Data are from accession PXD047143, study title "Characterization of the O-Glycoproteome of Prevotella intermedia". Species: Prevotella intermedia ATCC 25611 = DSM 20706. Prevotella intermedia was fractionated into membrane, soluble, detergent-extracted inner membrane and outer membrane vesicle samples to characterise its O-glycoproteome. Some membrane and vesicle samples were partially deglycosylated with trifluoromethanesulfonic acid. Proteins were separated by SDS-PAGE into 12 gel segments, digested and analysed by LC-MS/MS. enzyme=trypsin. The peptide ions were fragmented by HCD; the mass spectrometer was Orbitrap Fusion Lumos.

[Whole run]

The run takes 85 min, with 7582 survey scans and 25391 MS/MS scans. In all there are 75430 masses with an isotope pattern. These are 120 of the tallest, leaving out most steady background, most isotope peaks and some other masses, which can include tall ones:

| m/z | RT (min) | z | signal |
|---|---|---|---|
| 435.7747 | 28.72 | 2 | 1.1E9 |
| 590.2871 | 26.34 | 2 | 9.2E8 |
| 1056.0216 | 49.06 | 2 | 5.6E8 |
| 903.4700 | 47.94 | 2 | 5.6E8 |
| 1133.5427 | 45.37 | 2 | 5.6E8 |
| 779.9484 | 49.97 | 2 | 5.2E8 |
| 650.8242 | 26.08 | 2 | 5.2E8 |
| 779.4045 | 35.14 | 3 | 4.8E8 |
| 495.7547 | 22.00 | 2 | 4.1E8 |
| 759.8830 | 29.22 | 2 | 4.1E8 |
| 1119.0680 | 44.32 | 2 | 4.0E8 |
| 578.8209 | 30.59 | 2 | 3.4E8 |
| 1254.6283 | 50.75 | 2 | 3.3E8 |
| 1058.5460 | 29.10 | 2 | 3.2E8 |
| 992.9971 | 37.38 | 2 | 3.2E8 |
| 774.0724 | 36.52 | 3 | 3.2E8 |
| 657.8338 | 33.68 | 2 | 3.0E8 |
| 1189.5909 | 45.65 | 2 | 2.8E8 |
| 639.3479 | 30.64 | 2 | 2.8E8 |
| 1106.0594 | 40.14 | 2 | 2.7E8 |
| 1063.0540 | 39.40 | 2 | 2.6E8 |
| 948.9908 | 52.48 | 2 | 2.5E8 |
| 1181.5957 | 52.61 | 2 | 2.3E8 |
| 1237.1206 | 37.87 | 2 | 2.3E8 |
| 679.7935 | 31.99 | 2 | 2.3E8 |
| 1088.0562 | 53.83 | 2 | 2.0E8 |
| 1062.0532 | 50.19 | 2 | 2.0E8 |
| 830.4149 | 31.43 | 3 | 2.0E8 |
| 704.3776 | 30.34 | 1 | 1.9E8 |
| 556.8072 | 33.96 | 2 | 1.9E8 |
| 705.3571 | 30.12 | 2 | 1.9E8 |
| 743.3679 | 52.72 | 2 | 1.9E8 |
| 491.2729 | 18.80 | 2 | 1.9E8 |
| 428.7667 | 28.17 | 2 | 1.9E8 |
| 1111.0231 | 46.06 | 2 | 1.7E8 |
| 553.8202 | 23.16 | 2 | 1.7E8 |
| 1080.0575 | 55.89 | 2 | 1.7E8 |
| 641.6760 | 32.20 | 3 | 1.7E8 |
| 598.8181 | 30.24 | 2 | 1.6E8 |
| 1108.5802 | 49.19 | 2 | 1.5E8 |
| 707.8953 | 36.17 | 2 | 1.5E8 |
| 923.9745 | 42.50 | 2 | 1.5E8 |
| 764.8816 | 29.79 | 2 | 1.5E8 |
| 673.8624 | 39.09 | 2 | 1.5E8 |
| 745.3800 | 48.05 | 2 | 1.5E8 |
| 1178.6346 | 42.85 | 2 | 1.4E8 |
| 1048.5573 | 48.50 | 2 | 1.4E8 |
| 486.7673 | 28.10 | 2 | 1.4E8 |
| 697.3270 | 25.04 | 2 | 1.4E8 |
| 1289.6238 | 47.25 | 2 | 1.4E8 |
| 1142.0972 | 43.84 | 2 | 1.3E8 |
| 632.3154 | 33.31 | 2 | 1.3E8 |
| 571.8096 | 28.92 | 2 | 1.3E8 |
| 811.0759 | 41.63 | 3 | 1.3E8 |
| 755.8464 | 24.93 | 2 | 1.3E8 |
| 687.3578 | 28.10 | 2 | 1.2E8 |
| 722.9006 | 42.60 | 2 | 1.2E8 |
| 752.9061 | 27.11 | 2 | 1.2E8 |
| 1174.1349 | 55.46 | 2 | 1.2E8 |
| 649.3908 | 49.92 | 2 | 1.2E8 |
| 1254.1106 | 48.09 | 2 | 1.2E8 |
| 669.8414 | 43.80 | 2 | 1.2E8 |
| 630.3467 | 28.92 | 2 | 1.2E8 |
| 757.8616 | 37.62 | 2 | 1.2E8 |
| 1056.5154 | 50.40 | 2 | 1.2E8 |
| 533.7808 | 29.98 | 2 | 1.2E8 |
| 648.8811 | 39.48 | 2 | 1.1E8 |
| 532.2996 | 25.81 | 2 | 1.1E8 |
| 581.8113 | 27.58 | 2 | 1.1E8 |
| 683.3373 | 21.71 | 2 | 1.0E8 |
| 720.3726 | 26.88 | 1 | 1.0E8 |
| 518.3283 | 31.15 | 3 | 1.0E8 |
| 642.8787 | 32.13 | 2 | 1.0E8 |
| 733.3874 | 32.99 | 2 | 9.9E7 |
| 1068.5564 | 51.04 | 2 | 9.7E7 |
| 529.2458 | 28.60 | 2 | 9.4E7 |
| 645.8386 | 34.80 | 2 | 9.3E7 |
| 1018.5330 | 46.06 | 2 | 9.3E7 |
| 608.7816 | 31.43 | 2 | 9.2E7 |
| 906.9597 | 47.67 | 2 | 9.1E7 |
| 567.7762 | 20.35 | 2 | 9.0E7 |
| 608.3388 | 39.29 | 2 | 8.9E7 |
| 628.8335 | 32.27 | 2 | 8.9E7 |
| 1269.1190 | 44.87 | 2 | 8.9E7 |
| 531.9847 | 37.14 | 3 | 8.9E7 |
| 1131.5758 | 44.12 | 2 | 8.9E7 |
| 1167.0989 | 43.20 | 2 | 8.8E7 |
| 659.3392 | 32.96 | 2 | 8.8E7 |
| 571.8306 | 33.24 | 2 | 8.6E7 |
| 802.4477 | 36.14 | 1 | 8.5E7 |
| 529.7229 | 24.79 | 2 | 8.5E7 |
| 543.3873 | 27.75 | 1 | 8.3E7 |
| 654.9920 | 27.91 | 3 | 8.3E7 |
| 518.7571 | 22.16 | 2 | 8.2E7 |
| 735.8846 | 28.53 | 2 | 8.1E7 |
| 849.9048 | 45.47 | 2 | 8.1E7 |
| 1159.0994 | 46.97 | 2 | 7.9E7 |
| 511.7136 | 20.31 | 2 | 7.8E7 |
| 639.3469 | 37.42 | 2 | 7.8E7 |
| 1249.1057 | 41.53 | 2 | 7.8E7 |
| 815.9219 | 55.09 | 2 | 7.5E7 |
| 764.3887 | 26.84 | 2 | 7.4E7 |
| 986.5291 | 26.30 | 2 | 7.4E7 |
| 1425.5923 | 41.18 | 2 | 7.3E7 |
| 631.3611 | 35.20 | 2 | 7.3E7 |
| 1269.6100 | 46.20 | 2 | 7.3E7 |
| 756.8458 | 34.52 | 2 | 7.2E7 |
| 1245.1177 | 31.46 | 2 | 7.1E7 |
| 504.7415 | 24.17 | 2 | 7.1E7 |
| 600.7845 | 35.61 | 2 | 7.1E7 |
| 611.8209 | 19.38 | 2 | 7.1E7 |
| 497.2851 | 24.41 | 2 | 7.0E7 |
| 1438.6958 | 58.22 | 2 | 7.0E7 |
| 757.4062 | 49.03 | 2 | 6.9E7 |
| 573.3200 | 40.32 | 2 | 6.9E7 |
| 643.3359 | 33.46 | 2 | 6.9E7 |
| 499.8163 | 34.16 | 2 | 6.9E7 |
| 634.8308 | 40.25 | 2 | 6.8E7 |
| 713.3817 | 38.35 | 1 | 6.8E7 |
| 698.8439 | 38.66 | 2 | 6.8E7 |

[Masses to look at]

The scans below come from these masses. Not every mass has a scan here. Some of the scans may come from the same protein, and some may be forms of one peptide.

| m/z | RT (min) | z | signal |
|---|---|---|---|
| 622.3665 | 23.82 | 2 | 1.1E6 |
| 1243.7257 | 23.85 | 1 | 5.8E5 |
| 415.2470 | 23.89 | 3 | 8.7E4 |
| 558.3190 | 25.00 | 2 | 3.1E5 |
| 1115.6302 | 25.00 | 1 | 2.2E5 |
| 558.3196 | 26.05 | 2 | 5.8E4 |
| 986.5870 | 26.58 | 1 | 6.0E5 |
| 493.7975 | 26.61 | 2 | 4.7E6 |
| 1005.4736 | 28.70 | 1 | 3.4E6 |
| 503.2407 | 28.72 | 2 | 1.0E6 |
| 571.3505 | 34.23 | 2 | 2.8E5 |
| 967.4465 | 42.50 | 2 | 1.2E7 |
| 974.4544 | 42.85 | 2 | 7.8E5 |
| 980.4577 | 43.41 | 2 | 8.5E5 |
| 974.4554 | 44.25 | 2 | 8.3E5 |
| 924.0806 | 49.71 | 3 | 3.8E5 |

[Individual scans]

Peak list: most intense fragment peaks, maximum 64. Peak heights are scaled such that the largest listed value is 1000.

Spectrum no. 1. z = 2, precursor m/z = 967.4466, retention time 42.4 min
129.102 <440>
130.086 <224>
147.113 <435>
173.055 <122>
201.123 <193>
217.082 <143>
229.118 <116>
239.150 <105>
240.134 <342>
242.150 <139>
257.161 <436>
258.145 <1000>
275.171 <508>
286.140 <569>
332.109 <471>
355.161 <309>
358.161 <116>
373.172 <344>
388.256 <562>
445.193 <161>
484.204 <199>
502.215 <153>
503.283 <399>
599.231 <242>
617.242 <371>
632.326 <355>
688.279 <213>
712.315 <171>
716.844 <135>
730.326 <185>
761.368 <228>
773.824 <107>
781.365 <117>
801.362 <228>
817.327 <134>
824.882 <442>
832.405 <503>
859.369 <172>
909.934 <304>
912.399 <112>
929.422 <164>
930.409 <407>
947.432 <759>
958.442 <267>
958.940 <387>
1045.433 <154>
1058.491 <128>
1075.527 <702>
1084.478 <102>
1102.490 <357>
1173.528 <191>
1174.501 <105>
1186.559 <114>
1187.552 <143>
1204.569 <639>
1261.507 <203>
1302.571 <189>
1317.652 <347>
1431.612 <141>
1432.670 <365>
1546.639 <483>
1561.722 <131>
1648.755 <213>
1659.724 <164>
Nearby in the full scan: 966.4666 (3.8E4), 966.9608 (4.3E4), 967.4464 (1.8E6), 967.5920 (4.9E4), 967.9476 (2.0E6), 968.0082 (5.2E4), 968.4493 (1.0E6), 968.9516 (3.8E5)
Candidates, best first: {"DGLSEDLEKDAEEDLQK": "99%"}
Ion assignments: 129.102 y1-H2O | 130.086 y1-NH3 | 147.113 y1 | 173.055 b2 | 201.123 internal LS | 217.082 internal SE | 229.118 internal DL | 242.150 internal LQ | 257.161 y2-H2O | 258.145 a3 | 275.171 y2 | 286.140 b3 | 332.109 internal SED | 355.161 b4-H2O | 358.161 internal EDL | 373.172 b4 | 388.256 y3 | 445.193 internal LSED | 484.204 b5-H2O | 502.215 b5 | 503.283 y4 | 599.231 b6-H2O | 617.242 b6 | 632.326 y5 | 712.315 b7-H2O | 716.844 y12++ | 730.326 b7 | 761.368 y6 | 773.824 b14++ | 781.365 y13++ | 824.882 y14++ | 832.405 y7 | 859.369 b8 | 909.934 y16++ | 929.422 y8-H2O | 930.409 y8-NH3 | 947.432 y8 | 958.442 prec-H2O++ | 958.940 prec-NH3++ | 1058.491 y9-NH3 | 1075.527 y9 | 1084.478 b10-H2O | 1102.490 b10 | 1173.528 b11 | 1186.559 y10-H2O | 1187.552 y10-NH3 | 1204.569 y10 | 1302.571 b12 | 1317.652 y11 | 1431.612 b13 | 1432.670 y12 | 1546.639 b14 | 1561.722 y13 | 1648.755 y14 | 1659.724 b15

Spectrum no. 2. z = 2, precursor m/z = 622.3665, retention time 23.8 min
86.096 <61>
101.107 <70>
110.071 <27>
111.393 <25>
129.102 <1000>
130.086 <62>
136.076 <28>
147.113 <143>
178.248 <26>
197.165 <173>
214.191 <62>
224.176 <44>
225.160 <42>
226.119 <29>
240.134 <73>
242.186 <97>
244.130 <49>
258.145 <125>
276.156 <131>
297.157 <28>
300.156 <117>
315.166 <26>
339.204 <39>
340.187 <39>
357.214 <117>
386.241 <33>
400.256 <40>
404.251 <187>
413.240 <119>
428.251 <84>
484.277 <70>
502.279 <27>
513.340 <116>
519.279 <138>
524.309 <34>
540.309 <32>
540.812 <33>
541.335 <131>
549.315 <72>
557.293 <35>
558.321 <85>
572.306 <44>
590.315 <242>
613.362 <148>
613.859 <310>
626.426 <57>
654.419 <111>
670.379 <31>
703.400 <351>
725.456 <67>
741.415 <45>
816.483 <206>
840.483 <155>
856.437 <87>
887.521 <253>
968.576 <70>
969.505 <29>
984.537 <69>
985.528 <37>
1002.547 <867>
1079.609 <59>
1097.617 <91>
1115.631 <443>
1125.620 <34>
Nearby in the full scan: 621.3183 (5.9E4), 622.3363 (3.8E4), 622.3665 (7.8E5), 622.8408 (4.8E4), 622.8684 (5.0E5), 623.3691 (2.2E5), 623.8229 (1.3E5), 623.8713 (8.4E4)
Candidates, best first: {"KIDALLADKEK": "99%"}
Ion assignments: 86.096 imm L/I | 101.107 a1 | 129.102 y1-H2O | 130.086 y1-NH3 | 147.113 y1 | 214.191 a2 | 224.176 b2-H2O | 225.160 b2-NH3 | 242.186 b2 | 244.130 internal DK | 258.145 y2-H2O | 276.156 y2 | 300.156 internal IDA | 315.166 internal ADK | 339.204 b3-H2O | 340.187 b3-NH3 | 357.214 b3 | 386.241 y3-H2O | 400.256 a4 | 404.251 y3 | 413.240 internal IDAL | 428.251 b4 | 513.340 a5 | 519.279 y4 | 524.309 b5-NH3 | 540.309 b10-H2O++ | 540.812 b10-H2O++ M+1 | 541.335 b5 | 549.315 b10++ | 558.321 y10++ | 572.306 y5-H2O | 590.315 y5 | 613.362 prec-H2O++ | 613.859 prec-NH3++ | 626.426 a6 | 654.419 b6 | 703.400 y6 | 725.456 b7 | 816.483 y7 | 840.483 b8 | 887.521 y8 | 968.576 b9 | 984.537 y9-H2O | 985.528 y9-NH3 | 1002.547 y9 | 1079.609 b10-H2O | 1097.617 b10 | 1115.631 y10

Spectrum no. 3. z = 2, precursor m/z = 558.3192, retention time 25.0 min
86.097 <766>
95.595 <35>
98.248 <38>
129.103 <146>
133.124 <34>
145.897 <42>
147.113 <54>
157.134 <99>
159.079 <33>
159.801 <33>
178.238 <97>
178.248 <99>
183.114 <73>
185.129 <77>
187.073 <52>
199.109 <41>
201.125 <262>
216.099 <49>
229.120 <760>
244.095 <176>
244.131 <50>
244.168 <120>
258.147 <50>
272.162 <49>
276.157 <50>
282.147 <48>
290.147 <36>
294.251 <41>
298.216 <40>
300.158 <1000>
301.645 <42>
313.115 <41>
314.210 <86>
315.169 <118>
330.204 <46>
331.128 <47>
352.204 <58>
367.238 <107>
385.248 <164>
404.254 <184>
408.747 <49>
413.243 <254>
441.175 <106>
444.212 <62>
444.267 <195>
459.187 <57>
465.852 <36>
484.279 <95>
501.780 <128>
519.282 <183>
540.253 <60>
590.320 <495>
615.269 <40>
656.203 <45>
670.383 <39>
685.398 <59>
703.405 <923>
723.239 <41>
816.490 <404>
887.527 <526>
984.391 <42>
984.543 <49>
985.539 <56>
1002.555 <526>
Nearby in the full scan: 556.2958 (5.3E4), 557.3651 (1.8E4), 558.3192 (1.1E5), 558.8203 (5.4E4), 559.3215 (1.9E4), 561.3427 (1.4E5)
Relative to scan 2, the neutral mass is about 128.09 Da lighter. Recurring here: scan 2's y2, y3, y4, y5, y6, y7, y8 and y9. Moved by the same mass: that scan's b3 to 229.120 (b2 here), b4 to 300.158 (b3 here), b5 to 413.243 (b4 here).
Candidates, best first: {"IDALLADKEK": "99%"}
Ion assignments: 86.097 imm L/I | 129.103 y1-H2O | 147.113 y1 | 157.134 internal AL-CO | 159.079 internal DA-CO | 185.129 internal AL | 187.073 internal DA | 201.125 a2 | 229.120 b2 | 244.131 internal DK | 258.147 y2-H2O | 272.162 a3 | 276.157 y2 | 282.147 b3-H2O | 298.216 internal ALL | 300.158 b3 | 315.169 internal ADK | 352.204 y6++ | 385.248 a4 | 404.254 y3 | 408.747 y7++ | 413.243 b4 | 444.212 internal ADKE | 444.267 y8++ | 501.780 y9++ | 519.282 y4 | 590.320 y5 | 685.398 y6-H2O | 703.405 y6 | 816.490 y7 | 887.527 y8 | 984.543 y9-H2O | 985.539 y9-H2O M+1 | 1002.555 y9

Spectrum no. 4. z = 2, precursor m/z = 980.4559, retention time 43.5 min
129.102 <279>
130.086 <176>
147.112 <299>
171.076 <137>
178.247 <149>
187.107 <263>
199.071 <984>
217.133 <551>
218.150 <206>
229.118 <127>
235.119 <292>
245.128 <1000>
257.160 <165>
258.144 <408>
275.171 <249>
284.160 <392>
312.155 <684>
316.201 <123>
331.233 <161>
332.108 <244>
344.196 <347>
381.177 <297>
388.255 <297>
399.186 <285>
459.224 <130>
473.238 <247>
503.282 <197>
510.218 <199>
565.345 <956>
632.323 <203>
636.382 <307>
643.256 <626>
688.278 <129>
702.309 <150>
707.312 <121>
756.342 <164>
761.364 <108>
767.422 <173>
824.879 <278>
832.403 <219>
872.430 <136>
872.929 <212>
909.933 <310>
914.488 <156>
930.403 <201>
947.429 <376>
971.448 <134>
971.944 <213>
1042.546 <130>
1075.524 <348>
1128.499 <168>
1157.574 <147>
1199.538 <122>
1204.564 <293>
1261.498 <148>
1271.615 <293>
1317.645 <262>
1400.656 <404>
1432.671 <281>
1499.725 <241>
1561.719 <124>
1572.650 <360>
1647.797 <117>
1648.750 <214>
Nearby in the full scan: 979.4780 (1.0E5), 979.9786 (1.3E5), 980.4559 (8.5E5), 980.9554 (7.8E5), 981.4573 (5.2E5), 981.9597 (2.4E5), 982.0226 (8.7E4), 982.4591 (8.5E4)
Against scan 1, this peptide measures about 26.02 Da heavier. Recurring here: that scan's y9, y10, y11, y12, y13, y14, y14++ and y16++. Shifted by that mass: scan 1's b2 to 199.071, b3 to 312.155, b4 to 399.186, b6 to 643.256, b7 to 756.342.
Candidates, best first: {"[Delta:H(2)C(2)]-DGLSEDLEKDAEEDLQK": "90%"}
Ion assignments: 129.102 y1-H2O | 130.086 y1-NH3 | 147.112 y1 | 171.076 a2 | 199.071 b2 | 229.118 internal DL | 257.160 y2-H2O | 258.144 y2-NH3 | 275.171 y2 | 284.160 a3 | 312.155 b3 | 332.108 internal SED | 381.177 b4-H2O | 388.255 y3 | 399.186 b4 | 503.282 y4 | 510.218 b5-H2O | 632.323 y5 | 643.256 b6 | 756.342 b7 | 761.364 y6 | 824.879 y14++ | 832.403 y7 | 909.933 y16++ | 930.403 y8-NH3 | 947.429 y8 | 971.448 prec-H2O++ | 971.944 prec-NH3++ | 1075.524 y9 | 1128.499 b10 | 1199.538 b11 | 1204.564 y10 | 1317.645 y11 | 1432.671 y12 | 1561.719 y13 | 1572.650 b14 | 1648.750 y14

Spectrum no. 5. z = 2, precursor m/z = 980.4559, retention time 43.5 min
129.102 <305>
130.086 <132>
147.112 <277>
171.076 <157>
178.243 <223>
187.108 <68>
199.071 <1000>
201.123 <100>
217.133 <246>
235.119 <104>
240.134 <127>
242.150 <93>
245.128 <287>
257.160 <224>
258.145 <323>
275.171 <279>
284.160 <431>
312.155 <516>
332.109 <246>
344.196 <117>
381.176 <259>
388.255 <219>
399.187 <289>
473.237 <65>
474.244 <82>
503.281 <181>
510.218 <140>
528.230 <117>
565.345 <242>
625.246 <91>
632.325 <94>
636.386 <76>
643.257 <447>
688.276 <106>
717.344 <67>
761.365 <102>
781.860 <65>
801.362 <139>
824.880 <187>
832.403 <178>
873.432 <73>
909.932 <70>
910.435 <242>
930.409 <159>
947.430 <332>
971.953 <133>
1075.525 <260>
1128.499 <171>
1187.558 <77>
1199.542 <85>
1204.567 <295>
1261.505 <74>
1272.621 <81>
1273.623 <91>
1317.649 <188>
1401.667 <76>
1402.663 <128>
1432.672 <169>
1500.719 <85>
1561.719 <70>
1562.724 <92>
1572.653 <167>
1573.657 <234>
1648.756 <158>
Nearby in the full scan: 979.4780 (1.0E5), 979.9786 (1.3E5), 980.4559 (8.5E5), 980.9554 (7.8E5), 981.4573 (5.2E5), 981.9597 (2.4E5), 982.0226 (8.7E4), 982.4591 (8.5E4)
The same precursor as scan 4 and at about the same time. The peaks in common include scan 4's y9, y10, y11, y12, y13, y14, y14++ and y16++.
Candidates, best first: {"[Delta:H(2)C(2)]-DGLSEDLEKDAEEDLQK": "90%"}
Ion assignments: 129.102 y1-H2O | 130.086 y1-NH3 | 147.112 y1 | 171.076 a2 | 199.071 b2 | 201.123 internal LS | 242.150 internal LQ | 257.160 y2-H2O | 258.145 y2-NH3 | 275.171 y2 | 284.160 a3 | 312.155 b3 | 332.109 internal SED | 381.176 b4-H2O | 388.255 y3 | 399.187 b4 | 503.281 y4 | 510.218 b5-H2O | 528.230 b5 | 625.246 b6-H2O | 632.325 y5 | 643.257 b6 | 761.365 y6 | 824.880 y14++ | 832.403 y7 | 909.932 y16++ | 930.409 y8-NH3 | 947.430 y8 | 1075.525 y9 | 1128.499 b10 | 1199.542 b11 | 1204.567 y10 | 1317.649 y11 | 1432.672 y12 | 1561.719 y13 | 1562.724 y13 M+1 | 1572.653 b14 | 1573.657 b14 M+1 | 1648.756 y14

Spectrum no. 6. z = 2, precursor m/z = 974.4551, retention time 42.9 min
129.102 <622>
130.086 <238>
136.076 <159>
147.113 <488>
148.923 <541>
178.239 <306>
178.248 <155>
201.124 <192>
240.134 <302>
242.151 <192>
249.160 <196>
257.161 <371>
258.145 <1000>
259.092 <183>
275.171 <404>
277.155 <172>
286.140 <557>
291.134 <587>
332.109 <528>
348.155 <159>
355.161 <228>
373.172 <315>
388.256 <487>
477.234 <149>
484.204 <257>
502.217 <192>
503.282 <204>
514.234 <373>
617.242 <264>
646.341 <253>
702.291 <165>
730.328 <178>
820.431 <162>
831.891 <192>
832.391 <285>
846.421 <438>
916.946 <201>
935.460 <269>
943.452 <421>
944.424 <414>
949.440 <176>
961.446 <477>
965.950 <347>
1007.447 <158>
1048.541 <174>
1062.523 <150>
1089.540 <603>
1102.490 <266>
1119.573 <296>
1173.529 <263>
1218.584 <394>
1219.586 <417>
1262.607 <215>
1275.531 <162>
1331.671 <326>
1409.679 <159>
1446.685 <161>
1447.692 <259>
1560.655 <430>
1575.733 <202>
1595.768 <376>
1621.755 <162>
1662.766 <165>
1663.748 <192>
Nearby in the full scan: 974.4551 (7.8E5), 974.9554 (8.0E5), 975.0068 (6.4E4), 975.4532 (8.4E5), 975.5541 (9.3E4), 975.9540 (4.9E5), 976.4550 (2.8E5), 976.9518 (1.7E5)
Against scan 1, this peptide measures about 14.02 Da heavier. Shared peaks include scan 1's b6, b7, b10, b11, y1, y2, y3 and y4. Moved by the same mass: that scan's b14 to 1560.655, y5 to 646.341, y7 to 846.421, y8 to 961.446, y9 to 1089.540.
Candidates, best first: {"DGLSEDLEKDAEE[Methyl]DLQK": "85%"}
Ion assignments: 129.102 y1-H2O | 130.086 y1-NH3 | 147.113 y1 | 201.124 internal LS | 242.151 internal LQ | 257.161 y2-H2O | 258.145 a3 | 259.092 internal E[Methyl]D | 275.171 y2 | 286.140 b3 | 332.109 internal SED | 355.161 b4-H2O | 373.172 b4 | 388.256 y3 | 484.204 b5-H2O | 502.217 b5 | 503.282 y4 | 617.242 b6 | 646.341 y5 | 730.328 b7 | 831.891 y14++ | 832.391 y14++ M+1 | 846.421 y7 | 916.946 y16++ | 944.424 y8-NH3 | 961.446 y8 | 965.950 prec-NH3++ | 1089.540 y9 | 1102.490 b10 | 1173.529 b11 | 1218.584 y10 | 1219.586 y10 M+1 | 1331.671 y11 | 1446.685 y12 | 1447.692 y12 M+1 | 1560.655 b14 | 1575.733 y13 | 1662.766 y14

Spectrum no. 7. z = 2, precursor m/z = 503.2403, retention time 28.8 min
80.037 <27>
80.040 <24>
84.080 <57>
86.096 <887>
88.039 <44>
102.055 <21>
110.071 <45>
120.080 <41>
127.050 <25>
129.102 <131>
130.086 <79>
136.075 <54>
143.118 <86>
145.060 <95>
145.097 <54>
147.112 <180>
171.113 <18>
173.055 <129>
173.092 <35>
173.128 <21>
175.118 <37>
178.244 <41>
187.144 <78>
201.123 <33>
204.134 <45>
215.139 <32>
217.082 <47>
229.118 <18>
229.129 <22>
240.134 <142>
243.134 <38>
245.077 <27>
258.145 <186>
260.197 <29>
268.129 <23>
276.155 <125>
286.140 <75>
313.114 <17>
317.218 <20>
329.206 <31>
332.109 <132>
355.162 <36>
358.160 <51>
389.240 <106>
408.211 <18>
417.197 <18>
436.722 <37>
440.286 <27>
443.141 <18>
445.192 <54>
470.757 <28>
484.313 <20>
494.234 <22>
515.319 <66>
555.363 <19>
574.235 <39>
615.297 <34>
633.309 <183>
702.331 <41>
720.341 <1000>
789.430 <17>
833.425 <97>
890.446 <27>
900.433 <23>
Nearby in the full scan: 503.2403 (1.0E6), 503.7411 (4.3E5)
Compared with scan 1, this peptide measures about 928.41 Da lighter. The peaks in common include that scan's b2, b3 and y1. Moved by the same mass: scan 1's y10 to 276.155 (y2 here), y11 to 389.240 (y3 here), y13 to 633.309 (y5 here), y14 to 720.341 (y6 here).
Candidates, best first: {"DGLSEDLEK": "99%"}
Ion assignments: 84.080 imm K-NH3 | 86.096 imm L/I | 88.039 a1 | 102.055 imm E | 129.102 y1-H2O | 130.086 y1-NH3 | 143.118 internal GL-CO | 145.060 a2 | 147.112 y1 | 171.113 internal GL | 173.055 b2 | 173.128 internal LS-CO | 201.123 internal LS | 215.139 internal LE-CO | 217.082 internal SE | 229.118 internal DL | 243.134 internal LE | 245.077 internal ED | 258.145 a3 | 268.129 b3-H2O | 276.155 y2 | 286.140 b3 | 332.109 internal SED | 355.162 b4-H2O | 358.160 internal EDL | 389.240 y3 | 408.211 y7-H2O++ | 436.722 y8-H2O++ | 445.192 internal LSED | 494.234 prec-H2O++ | 615.297 y5-H2O | 633.309 y5 | 702.331 y6-H2O | 720.341 y6 | 833.425 y7 | 890.446 y8

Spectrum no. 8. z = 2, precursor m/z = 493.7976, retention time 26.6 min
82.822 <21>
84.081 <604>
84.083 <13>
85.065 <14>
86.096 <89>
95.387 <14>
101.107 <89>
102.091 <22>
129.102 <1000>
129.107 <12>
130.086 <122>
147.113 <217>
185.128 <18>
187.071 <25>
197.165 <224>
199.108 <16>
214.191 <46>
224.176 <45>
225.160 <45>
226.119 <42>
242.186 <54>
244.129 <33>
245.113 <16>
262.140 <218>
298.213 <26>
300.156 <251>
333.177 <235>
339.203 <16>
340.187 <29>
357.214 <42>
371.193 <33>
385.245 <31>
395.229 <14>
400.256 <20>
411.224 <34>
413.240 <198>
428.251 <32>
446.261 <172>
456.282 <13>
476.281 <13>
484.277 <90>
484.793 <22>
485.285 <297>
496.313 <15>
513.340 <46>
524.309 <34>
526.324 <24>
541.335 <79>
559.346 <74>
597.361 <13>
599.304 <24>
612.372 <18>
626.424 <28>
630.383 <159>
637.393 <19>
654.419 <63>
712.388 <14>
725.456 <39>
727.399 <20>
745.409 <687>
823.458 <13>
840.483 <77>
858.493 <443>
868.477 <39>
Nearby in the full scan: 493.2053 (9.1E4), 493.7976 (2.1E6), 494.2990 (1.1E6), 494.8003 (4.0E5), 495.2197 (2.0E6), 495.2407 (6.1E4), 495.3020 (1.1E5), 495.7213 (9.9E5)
Relative to scan 2, this peptide measures about 257.14 Da lighter. The peaks in common include that scan's b2, b3, b4, b5, b6, b7, b8 and y1. Shifted by that mass: that scan's y4 to 262.140 (y2 here), y5 to 333.177 (y3 here), y6 to 446.261 (y4 here), y7 to 559.346 (y5 here), y8 to 630.383 (y6 here).
Candidates, best first: {"KIDALLADK": "99%"}
Ion assignments: 84.081 imm K-NH3 | 86.096 imm L/I | 101.107 a1 | 129.102 y1-H2O | 130.086 y1-NH3 | 147.113 y1 | 185.128 internal AL | 187.071 internal DA | 214.191 a2 | 224.176 b2-H2O | 225.160 b2-NH3 | 242.186 b2 | 244.129 y2-H2O | 245.113 y2-NH3 | 262.140 y2 | 298.213 internal ALL | 300.156 internal IDA | 333.177 y3 | 339.203 b3-H2O | 340.187 b3-NH3 | 357.214 b3 | 400.256 a4 | 411.224 b4-NH3 | 413.240 internal IDAL | 428.251 b4 | 446.261 y4 | 484.793 prec-H2O++ | 485.285 prec-NH3++ | 513.340 a5 | 524.309 b5-NH3 | 541.335 b5 | 559.346 y5 | 612.372 y6-H2O | 626.424 a6 | 630.383 y6 | 637.393 b6-NH3 | 654.419 b6 | 725.456 b7 | 727.399 y7-H2O | 745.409 y7 | 823.458 b8-NH3 | 840.483 b8 | 858.493 y8

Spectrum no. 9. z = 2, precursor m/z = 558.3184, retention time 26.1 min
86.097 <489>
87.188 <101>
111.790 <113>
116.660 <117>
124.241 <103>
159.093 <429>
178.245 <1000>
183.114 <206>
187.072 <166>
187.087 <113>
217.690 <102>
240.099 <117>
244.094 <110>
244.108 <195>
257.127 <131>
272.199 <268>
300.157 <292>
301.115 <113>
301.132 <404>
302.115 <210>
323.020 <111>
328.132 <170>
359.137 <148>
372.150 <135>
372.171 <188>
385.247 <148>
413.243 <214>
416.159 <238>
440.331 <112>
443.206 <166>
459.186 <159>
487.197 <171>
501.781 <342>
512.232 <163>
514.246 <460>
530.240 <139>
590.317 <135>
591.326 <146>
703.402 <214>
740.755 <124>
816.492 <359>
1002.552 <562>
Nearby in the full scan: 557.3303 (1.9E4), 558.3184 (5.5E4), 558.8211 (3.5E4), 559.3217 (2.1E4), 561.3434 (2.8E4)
The same precursor as scan 3. The peaks in common include that scan's b3, b4, y5, y6, y7, y9 and y9++.
Candidates, best first: {"IDALLADKEK": "90%"}
Ion assignments: 86.097 imm L/I | 300.157 b3 | 385.247 a4 | 413.243 b4 | 501.781 y9++ | 590.317 y5 | 703.402 y6 | 816.492 y7 | 1002.552 y9

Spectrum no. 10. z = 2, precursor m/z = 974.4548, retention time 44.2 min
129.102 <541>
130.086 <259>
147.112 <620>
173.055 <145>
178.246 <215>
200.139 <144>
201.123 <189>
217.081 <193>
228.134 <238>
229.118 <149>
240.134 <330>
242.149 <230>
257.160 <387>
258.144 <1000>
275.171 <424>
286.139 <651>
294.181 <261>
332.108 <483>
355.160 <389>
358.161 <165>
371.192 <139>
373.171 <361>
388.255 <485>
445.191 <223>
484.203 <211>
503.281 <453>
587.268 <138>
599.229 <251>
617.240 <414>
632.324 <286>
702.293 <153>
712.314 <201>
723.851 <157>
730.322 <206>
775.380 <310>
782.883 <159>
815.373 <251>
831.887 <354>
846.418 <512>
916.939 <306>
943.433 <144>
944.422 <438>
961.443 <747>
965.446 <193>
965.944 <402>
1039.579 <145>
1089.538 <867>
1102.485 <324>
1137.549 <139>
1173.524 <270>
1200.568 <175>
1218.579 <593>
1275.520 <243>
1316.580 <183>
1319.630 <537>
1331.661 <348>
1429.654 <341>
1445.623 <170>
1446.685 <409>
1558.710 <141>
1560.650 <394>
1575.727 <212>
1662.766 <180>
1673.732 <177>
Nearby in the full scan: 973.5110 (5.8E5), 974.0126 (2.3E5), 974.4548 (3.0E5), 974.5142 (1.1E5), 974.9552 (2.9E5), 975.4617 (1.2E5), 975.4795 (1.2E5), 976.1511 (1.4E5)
The same precursor as scan 6. A modification may sit on another residue here, which would move the fragments between the two sites. Recurring here: that scan's y9, y10, y11, y12, y13, y14, y14++ and y16++.
Candidates, best first: {"DGLSEDLEKDAE[Methyl]EDLQK": "90%"}
Ion assignments: 129.102 y1-H2O | 130.086 y1-NH3 | 147.112 y1 | 173.055 b2 | 201.123 internal LS | 217.081 internal SE | 229.118 internal DL | 242.149 internal LQ | 257.160 y2-H2O | 258.144 a3 | 275.171 y2 | 286.139 b3 | 332.108 internal SED | 355.160 b4-H2O | 358.161 internal EDL | 373.171 b4 | 388.255 y3 | 445.191 internal LSED | 484.203 b5-H2O | 503.281 y4 | 587.268 b11++ | 599.229 b6-H2O | 617.240 b6 | 632.324 y5 | 712.314 b7-H2O | 723.851 y12++ | 730.322 b7 | 775.380 y6 | 831.887 y14++ | 846.418 y7 | 916.939 y16++ | 943.433 y8-H2O | 944.422 y8-NH3 | 961.443 y8 | 965.446 prec-H2O++ | 965.944 prec-NH3++ | 1089.538 y9 | 1102.485 b10 | 1173.524 b11 | 1200.568 y10-H2O | 1218.579 y10 | 1316.580 b12 | 1331.661 y11 | 1429.654 y12-NH3 | 1445.623 b13 | 1446.685 y12 | 1558.710 y13-NH3 | 1560.650 b14 | 1575.727 y13 | 1662.766 y14 | 1673.732 b15

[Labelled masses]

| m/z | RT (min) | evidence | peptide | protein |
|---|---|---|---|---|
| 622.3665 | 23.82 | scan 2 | KIDALLADKEK | frr |
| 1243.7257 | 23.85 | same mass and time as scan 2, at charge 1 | KIDALLADKEK | frr |
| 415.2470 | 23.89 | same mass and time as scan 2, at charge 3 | KIDALLADKEK | frr |
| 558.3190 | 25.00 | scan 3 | IDALLADKEK | frr |
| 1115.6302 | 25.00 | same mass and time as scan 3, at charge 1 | IDALLADKEK | frr |
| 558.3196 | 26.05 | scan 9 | IDALLADKEK | frr |
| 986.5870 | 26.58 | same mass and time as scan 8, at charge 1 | KIDALLADK | frr |
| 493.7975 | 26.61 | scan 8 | KIDALLADK | frr |
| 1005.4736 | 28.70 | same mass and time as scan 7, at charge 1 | DGLSEDLEK | frr |
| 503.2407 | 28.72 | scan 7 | DGLSEDLEK | frr |
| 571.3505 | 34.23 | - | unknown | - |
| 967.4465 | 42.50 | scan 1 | DGLSEDLEKDAEEDLQK | frr |
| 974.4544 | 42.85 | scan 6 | DGLSEDLEKDAEE[Methyl]DLQK | frr |
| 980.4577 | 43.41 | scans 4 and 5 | [Delta:H(2)C(2)]-DGLSEDLEKDAEEDLQK | frr |
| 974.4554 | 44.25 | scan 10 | DGLSEDLEKDAE[Methyl]EDLQK | frr |
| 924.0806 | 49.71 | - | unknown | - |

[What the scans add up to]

- Scans 1, 2, 3, 4, 5, 6, 7, 8, 9 and 10: 5 peptides of Ribosome-recycling factor (frr, A0A0H5B560). These scans cover residues 147-163 and 171-181 of its 186 residues.